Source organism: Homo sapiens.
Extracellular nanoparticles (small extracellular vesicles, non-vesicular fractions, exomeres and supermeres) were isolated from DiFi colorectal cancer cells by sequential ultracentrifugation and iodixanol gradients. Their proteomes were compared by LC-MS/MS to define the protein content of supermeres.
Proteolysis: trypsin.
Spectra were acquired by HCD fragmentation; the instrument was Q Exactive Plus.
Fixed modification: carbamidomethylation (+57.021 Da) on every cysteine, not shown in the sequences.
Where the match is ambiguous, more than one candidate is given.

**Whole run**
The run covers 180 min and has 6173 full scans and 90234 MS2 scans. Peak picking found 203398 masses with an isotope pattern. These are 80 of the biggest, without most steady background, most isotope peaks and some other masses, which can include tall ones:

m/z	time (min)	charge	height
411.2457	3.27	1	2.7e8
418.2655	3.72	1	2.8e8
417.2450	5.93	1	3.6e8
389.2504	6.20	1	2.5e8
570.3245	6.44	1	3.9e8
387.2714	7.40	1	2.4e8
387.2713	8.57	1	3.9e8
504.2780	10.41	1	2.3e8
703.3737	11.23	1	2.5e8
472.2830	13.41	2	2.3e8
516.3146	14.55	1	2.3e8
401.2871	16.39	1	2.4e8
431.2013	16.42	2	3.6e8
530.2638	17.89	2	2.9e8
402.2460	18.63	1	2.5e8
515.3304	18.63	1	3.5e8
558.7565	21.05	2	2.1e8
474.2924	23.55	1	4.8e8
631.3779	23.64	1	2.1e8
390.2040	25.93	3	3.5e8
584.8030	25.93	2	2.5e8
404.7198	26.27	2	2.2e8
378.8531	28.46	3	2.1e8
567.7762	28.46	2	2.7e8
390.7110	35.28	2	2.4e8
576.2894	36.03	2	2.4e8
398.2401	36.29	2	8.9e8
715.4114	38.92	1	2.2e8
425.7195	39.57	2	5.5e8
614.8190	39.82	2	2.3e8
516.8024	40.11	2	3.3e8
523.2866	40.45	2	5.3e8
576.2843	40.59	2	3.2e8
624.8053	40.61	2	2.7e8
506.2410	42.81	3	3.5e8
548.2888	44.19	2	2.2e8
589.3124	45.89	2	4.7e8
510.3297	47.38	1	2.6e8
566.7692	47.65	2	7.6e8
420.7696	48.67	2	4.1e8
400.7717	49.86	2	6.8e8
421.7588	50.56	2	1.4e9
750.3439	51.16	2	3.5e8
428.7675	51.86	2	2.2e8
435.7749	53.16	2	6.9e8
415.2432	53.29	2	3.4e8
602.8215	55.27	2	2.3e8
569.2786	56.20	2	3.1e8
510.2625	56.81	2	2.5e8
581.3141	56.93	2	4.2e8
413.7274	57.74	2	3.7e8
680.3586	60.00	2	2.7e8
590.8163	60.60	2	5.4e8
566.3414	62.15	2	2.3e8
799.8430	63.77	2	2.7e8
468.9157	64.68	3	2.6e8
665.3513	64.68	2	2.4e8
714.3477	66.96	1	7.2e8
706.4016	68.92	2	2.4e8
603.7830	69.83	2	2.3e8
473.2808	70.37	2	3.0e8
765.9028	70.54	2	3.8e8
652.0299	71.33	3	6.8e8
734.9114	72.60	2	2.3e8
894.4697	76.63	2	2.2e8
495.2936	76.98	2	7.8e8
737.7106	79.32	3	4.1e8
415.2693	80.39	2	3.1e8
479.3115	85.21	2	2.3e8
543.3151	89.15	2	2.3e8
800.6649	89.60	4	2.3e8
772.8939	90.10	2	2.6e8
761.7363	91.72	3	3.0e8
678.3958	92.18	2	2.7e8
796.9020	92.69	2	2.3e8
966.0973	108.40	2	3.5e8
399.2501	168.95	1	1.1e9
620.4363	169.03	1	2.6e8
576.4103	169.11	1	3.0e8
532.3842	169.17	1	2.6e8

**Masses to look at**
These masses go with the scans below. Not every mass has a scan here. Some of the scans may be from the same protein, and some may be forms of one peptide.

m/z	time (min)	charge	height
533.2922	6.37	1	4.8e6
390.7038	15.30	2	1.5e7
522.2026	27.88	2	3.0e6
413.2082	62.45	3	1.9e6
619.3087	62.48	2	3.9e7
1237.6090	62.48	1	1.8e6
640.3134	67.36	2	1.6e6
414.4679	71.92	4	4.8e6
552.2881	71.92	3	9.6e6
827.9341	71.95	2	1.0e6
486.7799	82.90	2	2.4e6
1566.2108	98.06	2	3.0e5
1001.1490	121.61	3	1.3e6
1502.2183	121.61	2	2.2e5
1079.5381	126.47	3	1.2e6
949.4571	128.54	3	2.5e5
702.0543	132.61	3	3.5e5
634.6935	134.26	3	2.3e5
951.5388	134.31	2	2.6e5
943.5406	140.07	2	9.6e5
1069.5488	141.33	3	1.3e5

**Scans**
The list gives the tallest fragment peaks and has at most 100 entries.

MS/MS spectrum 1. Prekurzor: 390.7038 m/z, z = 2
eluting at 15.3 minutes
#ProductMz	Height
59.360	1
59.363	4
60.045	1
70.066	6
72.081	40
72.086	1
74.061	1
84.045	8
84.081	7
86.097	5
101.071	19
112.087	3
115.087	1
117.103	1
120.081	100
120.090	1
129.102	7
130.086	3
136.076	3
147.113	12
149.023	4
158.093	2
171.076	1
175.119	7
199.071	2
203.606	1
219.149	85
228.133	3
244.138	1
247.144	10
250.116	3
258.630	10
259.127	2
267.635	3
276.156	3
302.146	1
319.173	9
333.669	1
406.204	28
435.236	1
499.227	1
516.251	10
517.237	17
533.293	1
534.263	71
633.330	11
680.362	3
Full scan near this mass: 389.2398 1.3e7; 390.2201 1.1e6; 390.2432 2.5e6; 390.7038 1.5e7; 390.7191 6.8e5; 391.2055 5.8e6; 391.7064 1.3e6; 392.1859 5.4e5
Ion assignments: y1 +R 175.119; y3 +GS 319.173; y4 +S 406.204; y4(2+) 203.606; y5 +Q 534.263; y5(2+) 267.635; y6 +V 633.330; b2 +FV 247.144; y1-NH3 158.093; y2-H2O 244.138; y3-NH3 302.146; y5-H2O 516.251; y5-NH3 517.237; y5-H2O(2+) 258.630; a2 219.149; internal-VQ 228.133; immonium S 60.045; immonium V 72.081; immonium Q-NH3 84.045; immonium Q 101.071; immonium R-NH3 112.087; immonium F 120.081
Leading candidate: FVQSGSR
Posterior probability: 95%
From: Multifunctional procollagen lysine hydroxylase and glycosyltransferase LH3 (PLOD3, O60568)

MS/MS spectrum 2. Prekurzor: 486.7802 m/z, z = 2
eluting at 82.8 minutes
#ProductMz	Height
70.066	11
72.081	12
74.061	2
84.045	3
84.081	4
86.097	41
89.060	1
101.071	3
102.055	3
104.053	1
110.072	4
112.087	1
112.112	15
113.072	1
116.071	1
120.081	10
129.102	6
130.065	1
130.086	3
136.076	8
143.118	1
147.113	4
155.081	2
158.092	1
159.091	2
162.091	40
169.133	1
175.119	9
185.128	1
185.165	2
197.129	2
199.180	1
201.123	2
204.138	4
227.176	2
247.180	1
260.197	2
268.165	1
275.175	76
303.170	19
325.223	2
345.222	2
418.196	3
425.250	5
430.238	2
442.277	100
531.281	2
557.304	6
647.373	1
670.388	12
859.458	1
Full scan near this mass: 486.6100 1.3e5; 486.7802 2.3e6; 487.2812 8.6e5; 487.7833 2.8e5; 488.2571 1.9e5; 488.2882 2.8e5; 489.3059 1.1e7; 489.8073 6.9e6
Ion assignments: none made
Leading candidate: unidentified

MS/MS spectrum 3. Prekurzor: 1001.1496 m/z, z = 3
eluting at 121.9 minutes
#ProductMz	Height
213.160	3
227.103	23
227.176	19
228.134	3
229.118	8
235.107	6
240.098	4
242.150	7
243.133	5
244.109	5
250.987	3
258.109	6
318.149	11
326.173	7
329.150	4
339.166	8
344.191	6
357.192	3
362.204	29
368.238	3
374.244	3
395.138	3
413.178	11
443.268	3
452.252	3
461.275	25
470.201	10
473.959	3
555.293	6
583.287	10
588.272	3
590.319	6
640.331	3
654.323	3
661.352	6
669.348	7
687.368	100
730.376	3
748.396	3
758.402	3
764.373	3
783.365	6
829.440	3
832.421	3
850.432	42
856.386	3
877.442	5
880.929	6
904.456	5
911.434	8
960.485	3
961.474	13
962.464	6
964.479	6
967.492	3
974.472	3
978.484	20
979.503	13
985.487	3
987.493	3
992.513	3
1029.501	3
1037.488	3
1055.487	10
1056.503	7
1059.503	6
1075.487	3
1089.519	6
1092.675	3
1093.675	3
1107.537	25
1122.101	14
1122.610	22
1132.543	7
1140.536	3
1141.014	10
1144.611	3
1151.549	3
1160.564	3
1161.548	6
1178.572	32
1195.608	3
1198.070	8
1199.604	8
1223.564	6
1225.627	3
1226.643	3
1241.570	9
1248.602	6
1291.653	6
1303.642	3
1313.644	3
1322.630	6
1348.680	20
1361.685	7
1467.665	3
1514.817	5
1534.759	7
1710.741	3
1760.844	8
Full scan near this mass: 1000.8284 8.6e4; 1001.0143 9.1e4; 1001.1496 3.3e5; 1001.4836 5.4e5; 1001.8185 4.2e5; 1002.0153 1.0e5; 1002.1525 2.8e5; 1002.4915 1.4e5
Ion assignments: y4 362.204; y6 +EV 590.319; y7 +P 687.368; y7(2+) 344.191; y8 +Y 850.432; y9 +Q 978.484; y10 +E 1107.537; y11 +A 1178.572; y12 +L 1291.653; y13 +G 1348.680; y14 +W 1534.759; y16 +PE 1760.844; y16(2+) 880.929; b2 +LL 227.176; b3 +F 374.244; b4 +S 461.275; b6 +AE 661.352; b7 +S 748.396; b9 +FC 1055.487; b10 +W 1241.570; b12 +PE 1467.665; y7-H2O 669.348; y8-H2O 832.421; y9-H2O 960.485; y9-NH3 961.474; y10-H2O 1089.519; y11-H2O 1160.564; y11-NH3 1161.548; b4-H2O 443.268; b7-H2O 730.376; b8-H2O 877.442; b9-H2O 1037.488; b10-H2O 1223.564; internal-PE 227.103; internal-EV 229.118; internal-FS 235.107; internal-EQ-H2O 240.098; internal-GLA 242.150; internal-WG 244.109; internal-EQ 258.109; internal-PEV 326.173; internal-WGL 357.192; internal-SFC 395.138; internal-PEWG 470.201; internal-PEWGL 583.287; internal-PEWGLA 654.323
Leading candidate: LLFSAESFCWPEWGLAEQYPEVGTGK
Posterior probability: 99%
From: Multifunctional procollagen lysine hydroxylase and glycosyltransferase LH3 (PLOD3, O60568)

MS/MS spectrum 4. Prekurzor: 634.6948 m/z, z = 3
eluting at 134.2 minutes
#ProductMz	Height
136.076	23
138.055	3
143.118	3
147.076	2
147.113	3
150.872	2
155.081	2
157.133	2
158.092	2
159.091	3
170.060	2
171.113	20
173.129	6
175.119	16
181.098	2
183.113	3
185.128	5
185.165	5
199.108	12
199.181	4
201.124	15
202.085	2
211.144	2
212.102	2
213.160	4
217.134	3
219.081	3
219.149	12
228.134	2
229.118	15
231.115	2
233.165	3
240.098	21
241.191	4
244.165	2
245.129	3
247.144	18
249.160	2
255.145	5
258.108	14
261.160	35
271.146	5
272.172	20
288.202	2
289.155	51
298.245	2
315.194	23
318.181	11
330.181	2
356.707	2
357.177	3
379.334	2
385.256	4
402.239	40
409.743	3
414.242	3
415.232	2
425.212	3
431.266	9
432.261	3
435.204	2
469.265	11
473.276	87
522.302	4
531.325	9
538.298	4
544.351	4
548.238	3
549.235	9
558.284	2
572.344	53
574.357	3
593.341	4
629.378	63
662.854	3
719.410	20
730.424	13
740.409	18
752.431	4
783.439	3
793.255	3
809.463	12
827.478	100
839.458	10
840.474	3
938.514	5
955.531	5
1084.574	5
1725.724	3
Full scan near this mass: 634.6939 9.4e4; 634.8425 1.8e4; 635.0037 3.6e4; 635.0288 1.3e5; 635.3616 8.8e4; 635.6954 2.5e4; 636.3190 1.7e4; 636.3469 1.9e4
Ion assignments: y1 +R 175.119; y2 +P 272.172; y3 +L 385.256; y5 +PF 629.378; y5(2+) 315.194; y6 +T 730.424; y7 +P 827.478; y7(2+) 414.242; y8 +Q 955.531; y9 +E 1084.574; b2 +(ac)-VF 289.155; b3 +L 402.239; b4 +A 473.276; b5 +V 572.344; b6 +F 719.410; y1-NH3 158.092; y2-NH3 255.145; y6-H2O(2+) 356.707; y7-H2O 809.463; y8-NH3 938.514; y8-H2O(2+) 469.265; b2-H2O 271.146; a2 261.160; a5 544.351; internal-AV-CO 143.118; internal-LA-CO 157.133; internal-AV 171.113; internal-PT-H2O 181.098; internal-LA 185.128; internal-PT 199.108; internal-VE-CO 201.124; internal-LP 211.144; internal-PF-CO 217.134; internal-VF-CO 219.149; internal-VE 229.118; internal-EQ-H2O 240.098; internal-PF 245.129; internal-VF 247.144; internal-EQ 258.108; internal-AVF 318.181; internal-VEQ 357.177; internal-FLAV 431.266
Leading candidate: (ac)-VFLAVFVEQPTPFLPR
Posterior probability: 90%
From: Multifunctional procollagen lysine hydroxylase and glycosyltransferase LH3 (PLOD3, O60568)

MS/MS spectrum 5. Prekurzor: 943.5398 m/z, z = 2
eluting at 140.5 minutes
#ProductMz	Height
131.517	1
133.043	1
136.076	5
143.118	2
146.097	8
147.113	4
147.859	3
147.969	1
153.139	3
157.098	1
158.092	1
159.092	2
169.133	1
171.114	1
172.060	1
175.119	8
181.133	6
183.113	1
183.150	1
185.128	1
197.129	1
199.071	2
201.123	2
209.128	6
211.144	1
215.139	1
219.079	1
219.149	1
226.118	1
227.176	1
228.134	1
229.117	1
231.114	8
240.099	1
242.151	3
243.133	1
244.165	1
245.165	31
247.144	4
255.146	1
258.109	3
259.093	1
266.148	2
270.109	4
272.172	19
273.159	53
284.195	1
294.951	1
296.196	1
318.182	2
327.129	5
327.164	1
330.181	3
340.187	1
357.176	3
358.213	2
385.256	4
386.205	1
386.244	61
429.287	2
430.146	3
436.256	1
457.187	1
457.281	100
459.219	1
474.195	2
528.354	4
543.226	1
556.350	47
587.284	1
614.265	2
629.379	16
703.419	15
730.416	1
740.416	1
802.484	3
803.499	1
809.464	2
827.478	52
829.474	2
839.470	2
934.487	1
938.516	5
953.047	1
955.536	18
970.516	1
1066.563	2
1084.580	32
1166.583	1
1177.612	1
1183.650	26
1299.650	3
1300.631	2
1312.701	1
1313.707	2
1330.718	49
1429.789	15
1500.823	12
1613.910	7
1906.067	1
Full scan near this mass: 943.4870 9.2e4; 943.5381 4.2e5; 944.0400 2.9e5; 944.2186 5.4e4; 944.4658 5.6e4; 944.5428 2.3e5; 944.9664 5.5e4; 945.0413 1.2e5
Relative to scan 4, this peptide measures about 16.00 Da lighter. The peaks in common include scan 4's y1, y2, y3, y5, y7, y8 and y9. Shifted by that mass: that scan's b2 to 273.159, b3 to 386.244, b4 to 457.281, b5 to 556.350, b6 to 703.419.
Ion assignments: y1 +R 175.119; y2 +P 272.172; y3 +L 385.256; y5 +PF 629.379; y7 +PT 827.478; y8 +Q 955.536; y9 +E 1084.580; y10 +V 1183.650; y11 +F 1330.718; y12 +V 1429.789; y13 +A 1500.823; y14 +L 1613.910; b2 +(+26)-VF 273.159; b3 +L 386.244; b4 +A 457.281; b5 +V 556.350; b6 +F 703.419; b7 +V 802.484; y1-NH3 158.092; y7-H2O 809.464; y8-NH3 938.516; y9-H2O 1066.563; y11-H2O 1312.701; a2 245.165; a4 429.287; a5 528.354; internal-AV-CO 143.118; internal-AV 171.114; internal-LP-CO 183.150; internal-LA 185.128; internal-VE-CO 201.123; internal-LP 211.144; internal-VF-CO 219.149; internal-QP 226.118; internal-VE 229.117; internal-EQ-H2O 240.099; internal-VF 247.144; internal-EQ 258.109; internal-LAV 284.195; internal-AVF 318.182; internal-QPT 327.164; internal-VEQ 357.176; internal-PFL 358.213; y11-H2O 13C 1313.707
Leading candidate: (+26)-VFLAVFVEQPTPFLPR
Posterior probability: 90%
From: Multifunctional procollagen lysine hydroxylase and glycosyltransferase LH3 (PLOD3, O60568)

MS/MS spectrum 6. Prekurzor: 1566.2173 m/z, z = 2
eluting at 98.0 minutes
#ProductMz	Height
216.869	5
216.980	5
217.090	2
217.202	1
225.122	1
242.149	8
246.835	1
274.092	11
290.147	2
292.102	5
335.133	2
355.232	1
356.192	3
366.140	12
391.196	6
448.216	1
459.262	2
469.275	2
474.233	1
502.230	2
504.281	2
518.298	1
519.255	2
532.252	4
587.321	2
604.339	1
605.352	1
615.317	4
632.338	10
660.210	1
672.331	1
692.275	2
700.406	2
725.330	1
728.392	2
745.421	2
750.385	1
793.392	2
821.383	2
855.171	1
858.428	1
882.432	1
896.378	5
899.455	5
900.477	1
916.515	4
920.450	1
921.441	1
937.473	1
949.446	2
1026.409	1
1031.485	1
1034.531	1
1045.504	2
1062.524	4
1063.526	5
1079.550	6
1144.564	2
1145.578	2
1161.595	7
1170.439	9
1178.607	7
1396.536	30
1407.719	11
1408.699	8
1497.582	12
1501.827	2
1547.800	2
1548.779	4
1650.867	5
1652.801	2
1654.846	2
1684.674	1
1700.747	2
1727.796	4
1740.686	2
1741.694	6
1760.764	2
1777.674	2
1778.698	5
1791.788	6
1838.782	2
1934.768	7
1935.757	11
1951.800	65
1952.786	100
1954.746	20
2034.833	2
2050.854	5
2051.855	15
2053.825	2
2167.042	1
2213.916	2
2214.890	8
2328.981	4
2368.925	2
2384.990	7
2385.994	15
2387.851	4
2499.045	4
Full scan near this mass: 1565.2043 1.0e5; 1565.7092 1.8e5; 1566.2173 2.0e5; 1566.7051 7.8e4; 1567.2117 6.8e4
Ion assignments: y2 +DR 290.147; y4 +NQ 532.252; y5 +C 692.275; y7 +GF 896.378; y10 +GGC 1170.439; y12 +PE 1396.536; y13 +T 1497.582; y15 +GW 1740.686; y17 +PN(deam) 1952.786; y18 +V 2051.855; y18(2+) 1026.409; y19 +Y 2214.890; y20 +N 2328.981; y21 +G 2385.994; y22 +L 2499.045; b2 +LQ 242.149; b3 +L 355.232; b4 +N 469.275; b5 +Y 632.338; b6 +L 745.421; b9 +GNY 1079.550; b10 +V 1178.607; y17-H2O 1934.768; y17-NH3 1935.757; y18-NH3 2034.833; y21-NH3 2368.925; b2-NH3 225.122; b5-NH3 615.317; b6-NH3 728.392; b8-NH3 899.455; b9-NH3 1062.524; b10-NH3 1161.595; internal-GNY 335.133; internal-QLN 356.192; internal-LNY 391.196; internal-NYLG 448.216; internal-NYVP 474.233; internal-LNYL 504.281; internal-QLNY 519.255; b9-NH3 13C 1063.526; y15 13C 1741.694
Leading candidate: LQLNYLGNYVPN(deam)GWTPEGGCGFCNQDR with an M+1 precursor
Posterior probability: 90%
From: Multifunctional procollagen lysine hydroxylase and glycosyltransferase LH3 (PLOD3, O60568)

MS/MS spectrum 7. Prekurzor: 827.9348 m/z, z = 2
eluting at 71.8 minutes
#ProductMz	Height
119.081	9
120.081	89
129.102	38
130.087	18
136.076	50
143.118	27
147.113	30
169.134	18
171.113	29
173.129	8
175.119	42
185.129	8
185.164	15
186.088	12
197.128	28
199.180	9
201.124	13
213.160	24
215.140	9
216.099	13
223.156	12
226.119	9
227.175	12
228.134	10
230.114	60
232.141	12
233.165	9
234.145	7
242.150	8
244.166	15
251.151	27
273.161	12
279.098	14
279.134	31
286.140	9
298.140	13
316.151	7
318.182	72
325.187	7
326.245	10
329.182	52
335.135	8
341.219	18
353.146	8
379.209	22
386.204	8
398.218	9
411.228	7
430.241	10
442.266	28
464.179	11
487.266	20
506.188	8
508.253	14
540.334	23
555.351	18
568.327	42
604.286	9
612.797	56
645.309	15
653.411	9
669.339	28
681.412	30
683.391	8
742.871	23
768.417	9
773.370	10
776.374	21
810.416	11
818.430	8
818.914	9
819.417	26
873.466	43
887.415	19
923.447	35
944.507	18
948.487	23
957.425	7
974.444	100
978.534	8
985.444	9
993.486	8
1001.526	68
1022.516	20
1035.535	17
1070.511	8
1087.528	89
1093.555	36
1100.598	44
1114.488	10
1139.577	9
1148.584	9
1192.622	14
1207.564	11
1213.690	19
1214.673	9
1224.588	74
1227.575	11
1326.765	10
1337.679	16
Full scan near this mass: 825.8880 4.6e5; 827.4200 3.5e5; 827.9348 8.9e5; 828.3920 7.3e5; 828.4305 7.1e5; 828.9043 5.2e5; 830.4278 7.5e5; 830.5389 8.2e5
Ion assignments: y1 +R 175.119; y2 +G 232.141; y3 +F 379.209; y4 +E 508.253; y5 +H 645.309; y6 +Q 773.370; y7 +N 887.415; y8 +S 974.444; y9 +L 1087.528; y10 +H 1224.588; y10(2+) 612.797; y11 +L 1337.679; y11(2+) 669.339; y12(2+) +F 742.871; b2 +GI 171.113; b3 +F 318.182; b5 +LH 568.327; b6 +L 681.412; y8-NH3 957.425; y9-NH3 1070.511; y10-NH3 1207.564; y10-NH3(2+) 604.286; a2 143.118; a6 653.411; p-H2O(2+) 818.914; p-NH3(2+) 819.417; internal-LS-CO 173.129; internal-LS 201.124; internal-LH-CO 223.156; internal-LH 251.151; internal-FLH 398.218; immonium F 120.081
Leading candidate: GIFLHLSNQHEFGR
Posterior probability: 99%
From: Multifunctional procollagen lysine hydroxylase and glycosyltransferase LH3 (PLOD3, O60568)
Further peaks fit a co-eluting peptide: YDGQVAVFGSDLQEK [z=2] - y1 147.113; b2 279.098; b4 464.179; y7 776.374; y8 923.447; y9 1022.516; y10 1093.555; y11 1192.622

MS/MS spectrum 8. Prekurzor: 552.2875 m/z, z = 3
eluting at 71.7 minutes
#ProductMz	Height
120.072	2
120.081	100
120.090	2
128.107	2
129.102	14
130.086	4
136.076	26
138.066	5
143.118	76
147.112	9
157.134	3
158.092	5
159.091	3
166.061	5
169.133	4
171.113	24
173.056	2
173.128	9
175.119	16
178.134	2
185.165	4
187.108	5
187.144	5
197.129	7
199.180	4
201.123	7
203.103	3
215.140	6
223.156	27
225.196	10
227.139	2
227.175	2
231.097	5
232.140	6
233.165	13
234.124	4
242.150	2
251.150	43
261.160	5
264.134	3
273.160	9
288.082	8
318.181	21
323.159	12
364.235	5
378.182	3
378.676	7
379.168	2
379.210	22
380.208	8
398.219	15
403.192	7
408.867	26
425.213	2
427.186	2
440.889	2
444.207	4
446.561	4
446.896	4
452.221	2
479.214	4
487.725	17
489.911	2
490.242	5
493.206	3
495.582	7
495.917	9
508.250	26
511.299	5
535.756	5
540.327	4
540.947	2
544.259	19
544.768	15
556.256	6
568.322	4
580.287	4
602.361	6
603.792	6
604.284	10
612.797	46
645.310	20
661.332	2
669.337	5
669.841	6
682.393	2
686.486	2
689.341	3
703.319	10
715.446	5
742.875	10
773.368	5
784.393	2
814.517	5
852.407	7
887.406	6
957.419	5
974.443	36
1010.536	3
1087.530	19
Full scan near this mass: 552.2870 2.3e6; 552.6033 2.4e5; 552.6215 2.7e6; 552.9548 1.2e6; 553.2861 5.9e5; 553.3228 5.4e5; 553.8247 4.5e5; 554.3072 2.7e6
Same neutral mass as scan 7, at another charge and at about the same time. The peaks in common include that scan's y5, y6, y7, y8, y9, y10(2+), y11(2+) and y12(2+).
Ion assignments: y1 +R 175.119; y2 +G 232.140; y3 +F 379.210; y4 +E 508.250; y5 +H 645.310; y5(2+) 323.159; y6 +Q 773.368; y7 +N 887.406; y7(2+) 444.207; y8 +S 974.443; y8(2+) 487.725; y9 +L 1087.530; y10(2+) +H 612.797; y11(2+) +L 669.337; y11(3+) 446.561; y12(2+) +F 742.875; y12(3+) 495.582; b2 +GI 171.113; b3 +F 318.181; b5 +LH 568.322; b9 1010.536; y1-NH3 158.092; y4-H2O 490.242; y6-H2O(2+) 378.182; y6-NH3(2+) 378.676; y8-NH3 957.419; y8-NH3(2+) 479.214; y9-NH3(2+) 535.756; y10-H2O(2+) 603.792; y10-NH3(2+) 604.284; a2 143.118; a5 540.327; internal-LS-CO 173.128; internal-LS 201.123; internal-LH-CO 223.156; internal-IF-CO 233.165; internal-LH 251.150; internal-IF 261.160; internal-LHL 364.235; internal-FLH 398.219; internal-HLSN 452.221; internal-IFLH 511.299; immonium F 120.081; y11(3+) 13C 446.896; y12(3+) 13C 495.917; y11(2+) 13C 669.841
Leading candidate: GIFLHLSNQHEFGR
Posterior probability: 99%
From: Multifunctional procollagen lysine hydroxylase and glycosyltransferase LH3 (PLOD3, O60568)

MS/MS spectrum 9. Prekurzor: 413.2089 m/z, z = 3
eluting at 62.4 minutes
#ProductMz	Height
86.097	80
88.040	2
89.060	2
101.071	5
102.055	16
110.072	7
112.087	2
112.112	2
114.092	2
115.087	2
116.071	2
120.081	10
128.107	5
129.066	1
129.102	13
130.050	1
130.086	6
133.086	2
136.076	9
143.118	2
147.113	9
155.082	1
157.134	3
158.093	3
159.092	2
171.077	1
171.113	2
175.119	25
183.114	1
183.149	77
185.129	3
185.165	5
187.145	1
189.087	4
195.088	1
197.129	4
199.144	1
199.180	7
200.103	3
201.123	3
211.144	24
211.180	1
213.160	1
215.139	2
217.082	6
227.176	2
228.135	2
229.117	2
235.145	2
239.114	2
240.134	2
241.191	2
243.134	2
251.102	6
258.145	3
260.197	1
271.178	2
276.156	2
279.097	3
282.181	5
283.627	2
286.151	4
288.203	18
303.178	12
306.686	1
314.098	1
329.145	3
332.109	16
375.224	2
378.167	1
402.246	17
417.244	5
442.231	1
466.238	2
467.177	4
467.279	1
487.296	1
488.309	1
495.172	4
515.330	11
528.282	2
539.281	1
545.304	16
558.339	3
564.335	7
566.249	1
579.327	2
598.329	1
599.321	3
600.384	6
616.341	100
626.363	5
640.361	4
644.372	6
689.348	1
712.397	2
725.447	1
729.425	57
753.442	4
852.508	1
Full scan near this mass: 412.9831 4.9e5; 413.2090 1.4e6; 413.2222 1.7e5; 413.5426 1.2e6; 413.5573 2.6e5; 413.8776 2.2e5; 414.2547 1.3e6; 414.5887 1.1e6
Ion assignments: y1 +R 175.119; y2 +Q 303.178; y3 +V 402.246; y4 +L 515.330; y5 +E 644.372; b2 +SE 217.082; b3 +D 332.109; b4 +Y 495.172; y1-NH3 158.093; y2-NH3 286.151; y5-H2O 626.363; b3-H2O 314.098; a2 189.087; a4 467.177; internal-DYV 378.167; immonium L/I 86.097; immonium D 88.040; immonium Q 101.071; immonium E 102.055; immonium R-NH3 112.087; immonium Y 136.076
Leading candidate: SEDYVELVQR
Posterior probability: 99%
From: Multifunctional procollagen lysine hydroxylase and glycosyltransferase LH3 (PLOD3, O60568)

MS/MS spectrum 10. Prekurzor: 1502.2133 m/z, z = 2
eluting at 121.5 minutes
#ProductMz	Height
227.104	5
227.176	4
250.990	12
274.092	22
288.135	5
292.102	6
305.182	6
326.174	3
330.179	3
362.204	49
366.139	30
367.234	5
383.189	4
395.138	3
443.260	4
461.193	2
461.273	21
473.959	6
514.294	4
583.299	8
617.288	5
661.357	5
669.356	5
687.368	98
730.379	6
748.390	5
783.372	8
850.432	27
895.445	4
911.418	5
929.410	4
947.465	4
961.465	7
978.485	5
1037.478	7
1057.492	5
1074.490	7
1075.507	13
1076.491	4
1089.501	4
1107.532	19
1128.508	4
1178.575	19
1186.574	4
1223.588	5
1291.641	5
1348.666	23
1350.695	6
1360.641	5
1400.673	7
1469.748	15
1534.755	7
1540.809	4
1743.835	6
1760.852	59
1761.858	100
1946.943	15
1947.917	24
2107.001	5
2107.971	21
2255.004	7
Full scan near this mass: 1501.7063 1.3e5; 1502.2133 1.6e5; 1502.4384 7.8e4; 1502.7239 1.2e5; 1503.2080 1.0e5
Ion assignments: y3 +TGK 305.182; y4 +G 362.204; y7 +PEV 687.368; y8 +Y 850.432; y9 +Q 978.485; y10 +E 1107.532; y11 +A 1178.575; y12 +L 1291.641; y13 +G 1348.666; y14 +W 1534.755; y16 +PE 1760.852; y17 +W 1946.943; b2 +LL 227.176; b4 +FS 461.273; b6 +AE 661.357; b7 +S 748.390; b8 +F 895.445; y7-H2O 669.356; y9-NH3 961.465; y16-NH3 1743.835; b4-H2O 443.260; b7-H2O 730.379; b9-H2O 1037.478; internal-PE 227.104; internal-SFC 395.138; y16 13C 1761.858
Leading candidate: LLFSAESFCWPEWGLAEQYPEVGTGK with an M+2 precursor
Posterior probability: 99%
From: Multifunctional procollagen lysine hydroxylase and glycosyltransferase LH3 (PLOD3, O60568)

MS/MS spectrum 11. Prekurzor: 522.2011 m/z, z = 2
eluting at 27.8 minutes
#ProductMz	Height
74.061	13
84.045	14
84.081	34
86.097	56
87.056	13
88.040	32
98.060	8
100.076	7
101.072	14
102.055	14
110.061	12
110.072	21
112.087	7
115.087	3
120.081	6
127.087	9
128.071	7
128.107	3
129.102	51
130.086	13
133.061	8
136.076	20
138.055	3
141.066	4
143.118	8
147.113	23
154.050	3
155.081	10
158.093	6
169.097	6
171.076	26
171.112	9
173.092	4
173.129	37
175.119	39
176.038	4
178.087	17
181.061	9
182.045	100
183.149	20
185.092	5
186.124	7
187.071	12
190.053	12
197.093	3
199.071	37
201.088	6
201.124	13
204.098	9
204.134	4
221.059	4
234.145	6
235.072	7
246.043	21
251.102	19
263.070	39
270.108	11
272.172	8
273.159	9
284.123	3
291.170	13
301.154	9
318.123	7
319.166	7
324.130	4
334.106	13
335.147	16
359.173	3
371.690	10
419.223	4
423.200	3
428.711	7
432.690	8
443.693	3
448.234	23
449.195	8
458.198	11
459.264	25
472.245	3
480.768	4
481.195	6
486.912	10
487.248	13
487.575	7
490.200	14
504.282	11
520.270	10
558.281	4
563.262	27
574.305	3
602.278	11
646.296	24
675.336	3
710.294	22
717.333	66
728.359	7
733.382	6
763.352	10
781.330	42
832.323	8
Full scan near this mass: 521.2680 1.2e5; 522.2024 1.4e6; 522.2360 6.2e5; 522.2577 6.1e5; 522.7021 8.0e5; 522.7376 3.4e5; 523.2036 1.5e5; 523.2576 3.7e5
Ion assignments: y1 +R 175.119; y2 +C 335.147; y3 +L 448.234; y4 +D 563.262; y5 +M(ox) 710.294; y6 +A 781.330; b2 +DM(ox) 263.070; b3 +A 334.106; y1-NH3 158.093; y2-NH3 318.123; y5-CH4SO 646.296; y6-CH4SO 717.333; b2-CH4SO 199.071; b3-CH4SO 270.108; a1 88.040; a2 235.072; p-CH4SO(2+) 490.200; immonium L/I 86.097; immonium R-NH3 112.087
Leading candidate: DM(ox)AM(ox)DLCR
Posterior probability: 99%
From: Multifunctional procollagen lysine hydroxylase and glycosyltransferase LH3 (PLOD3, O60568)

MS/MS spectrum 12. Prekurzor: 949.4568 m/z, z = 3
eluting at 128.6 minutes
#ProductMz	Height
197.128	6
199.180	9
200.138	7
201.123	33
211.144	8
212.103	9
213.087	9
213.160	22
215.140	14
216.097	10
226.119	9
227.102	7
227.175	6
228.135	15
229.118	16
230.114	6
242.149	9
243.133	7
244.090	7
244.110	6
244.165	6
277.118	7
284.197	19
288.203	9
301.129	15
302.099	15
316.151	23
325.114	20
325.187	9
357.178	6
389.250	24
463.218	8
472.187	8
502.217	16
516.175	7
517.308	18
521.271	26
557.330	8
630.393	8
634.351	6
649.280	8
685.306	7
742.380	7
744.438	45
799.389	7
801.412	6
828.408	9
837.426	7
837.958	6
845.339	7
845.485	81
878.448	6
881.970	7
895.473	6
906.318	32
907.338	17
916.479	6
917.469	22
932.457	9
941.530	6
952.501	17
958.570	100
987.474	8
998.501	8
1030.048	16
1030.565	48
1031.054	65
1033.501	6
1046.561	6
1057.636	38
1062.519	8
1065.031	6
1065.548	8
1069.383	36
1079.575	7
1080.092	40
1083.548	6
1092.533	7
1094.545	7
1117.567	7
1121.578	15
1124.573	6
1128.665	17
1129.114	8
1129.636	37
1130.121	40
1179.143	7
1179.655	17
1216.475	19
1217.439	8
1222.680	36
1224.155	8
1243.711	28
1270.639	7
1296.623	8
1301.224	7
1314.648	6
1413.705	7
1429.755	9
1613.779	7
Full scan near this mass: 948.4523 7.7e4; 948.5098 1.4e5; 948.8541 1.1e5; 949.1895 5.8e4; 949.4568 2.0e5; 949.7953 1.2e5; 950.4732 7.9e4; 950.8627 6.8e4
Ion assignments: y2 +LR 288.203; y3 +T 389.250; y4 +Q 517.308; y5 +L 630.393; y6 +N 744.438; y7 +T 845.485; y8 +L 958.570; y9 +V 1057.636; y10 +A 1128.665; y11 +D 1243.711; y13 +DA 1429.755; b2 +QD 244.090; b7 906.318; b8 +Y 1069.383; b9 +F 1216.475; y8-NH3 941.530; a2 216.097; internal-AVL 284.197; internal-DAD 302.099; internal-SLD 316.151; internal-ADAV 357.178; internal-FSLD 463.218; internal-PECE 516.175
Leading candidate: QDPECEFYFSLDADAVLTNLQTLR with an M+1 precursor
Posterior probability: 98%
From: Multifunctional procollagen lysine hydroxylase and glycosyltransferase LH3 (PLOD3, O60568)

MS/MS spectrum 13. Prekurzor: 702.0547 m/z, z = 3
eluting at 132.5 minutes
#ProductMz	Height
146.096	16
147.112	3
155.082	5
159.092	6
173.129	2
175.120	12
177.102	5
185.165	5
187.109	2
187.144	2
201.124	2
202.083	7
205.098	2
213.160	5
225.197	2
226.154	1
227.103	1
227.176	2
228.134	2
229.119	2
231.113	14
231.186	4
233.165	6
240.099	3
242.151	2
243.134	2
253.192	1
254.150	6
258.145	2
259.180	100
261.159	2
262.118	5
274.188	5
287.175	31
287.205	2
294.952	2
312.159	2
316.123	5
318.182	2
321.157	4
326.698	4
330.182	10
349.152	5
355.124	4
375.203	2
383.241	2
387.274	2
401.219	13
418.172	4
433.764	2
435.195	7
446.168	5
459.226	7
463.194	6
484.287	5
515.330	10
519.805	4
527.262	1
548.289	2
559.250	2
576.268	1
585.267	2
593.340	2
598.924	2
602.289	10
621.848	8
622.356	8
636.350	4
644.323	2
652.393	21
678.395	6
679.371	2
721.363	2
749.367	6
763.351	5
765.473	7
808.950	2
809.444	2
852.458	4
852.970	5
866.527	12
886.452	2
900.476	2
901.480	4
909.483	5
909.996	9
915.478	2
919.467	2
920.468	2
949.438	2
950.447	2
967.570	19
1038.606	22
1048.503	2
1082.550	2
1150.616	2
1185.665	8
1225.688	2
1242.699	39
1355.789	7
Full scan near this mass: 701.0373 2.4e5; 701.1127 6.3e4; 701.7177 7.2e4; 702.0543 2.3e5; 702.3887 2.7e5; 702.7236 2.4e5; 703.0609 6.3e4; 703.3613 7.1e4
Ion assignments: y1 +R 175.120; y2 +V 274.188; y3 +I 387.274; y4 +Q 515.330; y5 +H 652.393; y5(2+) 326.698; y6 +I 765.473; y6(2+) 383.241; y7 +T 866.527; y7(2+) 433.764; y8 +T 967.570; y8(2+) 484.287; y9 +A 1038.606; y9(2+) 519.805; y10 +F 1185.665; y10(2+) 593.340; y11 +G 1242.699; y11(2+) 621.848; y12 +I 1355.789; y12(2+) 678.395; y15(2+) +GGF 808.950; y16(2+) +S 852.458; y17(2+) +N 909.483; b2 +(+26)-FL 287.175; b3 +N 401.219; b6 +SGG 602.289; b7 +F 749.367; b9 +IG 919.467; y5-NH3(2+) 318.182; y17-H2O(2+) 900.476; b5-H2O 527.262; b6-NH3 585.267; a1 146.096; a2 259.180; a7 721.363; internal-GF-CO 177.102; internal-IV-CO 185.165; internal-NS 202.083; internal-GF 205.098; internal-IV 213.160; internal-LN 228.134; internal-FI-CO 233.165; internal-QI 242.151; internal-FI 261.159; internal-GGF 262.118; internal-NSGG 316.123; internal-SGGF 349.152; internal-GGFI 375.203; y15(2+) 13C 809.444
Leading candidate: (+26)-FLNSGGFIGFATTIHQIVR
Posterior probability: 85%
Could also be: other, 15%
From: Multifunctional procollagen lysine hydroxylase and glycosyltransferase LH3 (PLOD3, O60568)

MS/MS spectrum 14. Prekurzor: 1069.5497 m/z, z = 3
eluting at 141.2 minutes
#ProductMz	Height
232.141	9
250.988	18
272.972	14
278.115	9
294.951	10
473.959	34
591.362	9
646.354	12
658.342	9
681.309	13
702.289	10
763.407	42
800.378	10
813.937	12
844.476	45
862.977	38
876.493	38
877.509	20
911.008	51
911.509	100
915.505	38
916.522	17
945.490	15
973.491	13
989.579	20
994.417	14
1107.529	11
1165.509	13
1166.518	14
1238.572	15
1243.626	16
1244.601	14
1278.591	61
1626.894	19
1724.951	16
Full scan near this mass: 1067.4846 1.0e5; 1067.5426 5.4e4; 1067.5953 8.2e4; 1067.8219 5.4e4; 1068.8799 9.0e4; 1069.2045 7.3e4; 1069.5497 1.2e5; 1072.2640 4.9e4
Ion assignments: y8 844.476; y9 +A 915.505; b8 994.417; b9 +I 1107.529; b10 +M 1238.572; b13(2+) +FVD 800.378; b22-NH3(2+) 1244.601
Leading candidate: YADREDMIIMFVDSYDVILAGSPTELLK with an M+2 precursor
Posterior probability: 60%
Could also be: other, 40%
From: Multifunctional procollagen lysine hydroxylase and glycosyltransferase LH3 (PLOD3, O60568), if the peptide is right

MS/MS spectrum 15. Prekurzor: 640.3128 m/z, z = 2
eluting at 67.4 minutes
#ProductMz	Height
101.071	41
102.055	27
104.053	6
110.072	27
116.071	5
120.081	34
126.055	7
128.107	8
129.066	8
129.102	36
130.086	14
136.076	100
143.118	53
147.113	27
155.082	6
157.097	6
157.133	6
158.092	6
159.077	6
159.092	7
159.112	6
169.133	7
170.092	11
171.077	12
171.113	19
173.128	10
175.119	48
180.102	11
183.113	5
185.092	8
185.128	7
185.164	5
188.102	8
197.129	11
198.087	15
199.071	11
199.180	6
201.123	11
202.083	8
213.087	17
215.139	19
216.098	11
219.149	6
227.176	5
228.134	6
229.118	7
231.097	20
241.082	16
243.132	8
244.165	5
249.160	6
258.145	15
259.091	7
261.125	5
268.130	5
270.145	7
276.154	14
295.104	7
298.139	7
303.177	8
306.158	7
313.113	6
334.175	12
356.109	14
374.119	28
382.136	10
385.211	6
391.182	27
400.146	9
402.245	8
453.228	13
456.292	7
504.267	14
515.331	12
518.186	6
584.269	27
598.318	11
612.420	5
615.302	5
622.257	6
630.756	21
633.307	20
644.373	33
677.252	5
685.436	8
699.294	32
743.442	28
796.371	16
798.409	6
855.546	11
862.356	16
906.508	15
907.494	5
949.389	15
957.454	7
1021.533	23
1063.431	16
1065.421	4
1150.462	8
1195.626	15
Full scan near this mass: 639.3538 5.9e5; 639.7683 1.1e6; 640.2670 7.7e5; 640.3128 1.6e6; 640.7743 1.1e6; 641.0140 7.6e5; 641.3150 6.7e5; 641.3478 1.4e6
Relative to scan 9, this peptide measures about 42.01 Da heavier. The peaks in common include scan 9's y1, y2, y3, y4 and y5. Shifted by that mass: scan 9's b2 to 259.091, b3 to 374.119.
Ion assignments: y1 +R 175.119; y2 +Q 303.177; y3 +V 402.245; y4 +L 515.331; y5 +E 644.373; y6 +V 743.442; y7 +Y 906.508; y8 +D 1021.533; b2 +(ac)-SE 259.091; b3 +D 374.119; y1-NH3 158.092; b2-H2O 241.082; b3-H2O 356.109; a1 102.055; a2 231.097; immonium Q 101.071; immonium Y 136.076
Leading candidate: (ac)-SEDYVELVQR
Posterior probability: 80%
Could also be: other, 20%
From: Multifunctional procollagen lysine hydroxylase and glycosyltransferase LH3 (PLOD3, O60568), if the peptide is right

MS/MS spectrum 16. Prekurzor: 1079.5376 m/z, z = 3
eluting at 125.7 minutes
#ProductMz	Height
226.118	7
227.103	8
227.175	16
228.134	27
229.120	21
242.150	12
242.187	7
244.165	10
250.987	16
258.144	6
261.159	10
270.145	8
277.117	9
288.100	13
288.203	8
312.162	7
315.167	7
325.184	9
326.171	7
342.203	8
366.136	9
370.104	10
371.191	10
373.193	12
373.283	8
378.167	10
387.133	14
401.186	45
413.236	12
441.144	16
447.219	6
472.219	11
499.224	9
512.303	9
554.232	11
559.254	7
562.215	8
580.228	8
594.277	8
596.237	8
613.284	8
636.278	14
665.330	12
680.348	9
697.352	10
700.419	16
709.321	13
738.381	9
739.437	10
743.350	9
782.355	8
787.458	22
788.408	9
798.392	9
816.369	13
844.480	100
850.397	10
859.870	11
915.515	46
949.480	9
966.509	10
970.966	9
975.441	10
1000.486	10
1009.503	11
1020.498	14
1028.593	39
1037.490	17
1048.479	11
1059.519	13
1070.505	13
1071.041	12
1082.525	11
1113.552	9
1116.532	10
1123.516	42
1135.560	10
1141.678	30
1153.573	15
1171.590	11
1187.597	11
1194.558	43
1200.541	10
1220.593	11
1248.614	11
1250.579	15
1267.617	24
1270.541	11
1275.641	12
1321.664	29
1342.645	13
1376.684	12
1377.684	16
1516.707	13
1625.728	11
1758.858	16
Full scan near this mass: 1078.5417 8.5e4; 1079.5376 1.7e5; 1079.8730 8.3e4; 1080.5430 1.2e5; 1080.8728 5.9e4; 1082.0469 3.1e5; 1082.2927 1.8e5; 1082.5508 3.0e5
Ion assignments: y3 +LLK 373.283; y6 +PTE 700.419; y7 +S 787.458; y8 +G 844.480; y9 +A 915.515; y10 +L 1028.593; y11 +I 1141.678; b9 1123.516; b10 +M(ox) 1270.541; b11(2+) +F 709.321; b12 +V 1516.707; b13(2+) +D 816.369; b14(2+) +S 859.870; y2-H2O 242.187; y6-NH3(2+) 342.203; b9-CH4SO 1059.519; internal-LAG 242.150; internal-YDV 378.167; internal-ADRE 472.219
Leading candidate: YADREDM(ox)IIM(ox)FVDSYDVILAGSPTELLK
Posterior probability: 90%
From: Multifunctional procollagen lysine hydroxylase and glycosyltransferase LH3 (PLOD3, O60568)

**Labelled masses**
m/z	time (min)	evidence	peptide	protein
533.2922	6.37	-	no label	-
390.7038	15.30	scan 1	FVQSGSR	PLOD3
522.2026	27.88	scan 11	DM(ox)AM(ox)DLCR	PLOD3
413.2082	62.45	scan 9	SEDYVELVQR	PLOD3
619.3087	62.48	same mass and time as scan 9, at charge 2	SEDYVELVQR	PLOD3
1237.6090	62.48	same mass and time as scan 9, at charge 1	SEDYVELVQR	PLOD3
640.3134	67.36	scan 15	(ac)-SEDYVELVQR (uncertain)	PLOD3, if the peptide is right
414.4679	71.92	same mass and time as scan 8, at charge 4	GIFLHLSNQHEFGR	PLOD3
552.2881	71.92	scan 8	GIFLHLSNQHEFGR	PLOD3
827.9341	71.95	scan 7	GIFLHLSNQHEFGR	PLOD3
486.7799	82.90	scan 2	no label	-
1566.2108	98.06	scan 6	LQLNYLGNYVPN(deam)GWTPEGGCGFCNQDR with an M+1 precursor	PLOD3
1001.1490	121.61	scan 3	LLFSAESFCWPEWGLAEQYPEVGTGK	PLOD3
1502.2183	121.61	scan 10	LLFSAESFCWPEWGLAEQYPEVGTGK with an M+2 precursor	PLOD3
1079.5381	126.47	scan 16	YADREDM(ox)IIM(ox)FVDSYDVILAGSPTELLK	PLOD3
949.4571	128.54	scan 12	QDPECEFYFSLDADAVLTNLQTLR with an M+1 precursor	PLOD3
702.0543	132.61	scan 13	(+26)-FLNSGGFIGFATTIHQIVR	PLOD3
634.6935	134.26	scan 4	(ac)-VFLAVFVEQPTPFLPR	PLOD3
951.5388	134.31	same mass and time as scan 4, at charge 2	(ac)-VFLAVFVEQPTPFLPR	PLOD3
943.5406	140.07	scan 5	(+26)-VFLAVFVEQPTPFLPR	PLOD3
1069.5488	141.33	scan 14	YADREDMIIMFVDSYDVILAGSPTELLK with an M+2 precursor (uncertain)	PLOD3, if the peptide is right

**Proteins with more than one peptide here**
- Scans 1, 3, 4, 5, 6, 7, 8, 9, 10, 11, 12, 13 and 16: 10 peptides of Multifunctional procollagen lysine hydroxylase and glycosyltransferase LH3 (PLOD3, O60568). These scans cover residues 100-127, 129-161, 163-181, 260-286, 298-313, 373-404, 441-450 and 501-514 of its 738 residues. Scans 14 and 15 may belong here too.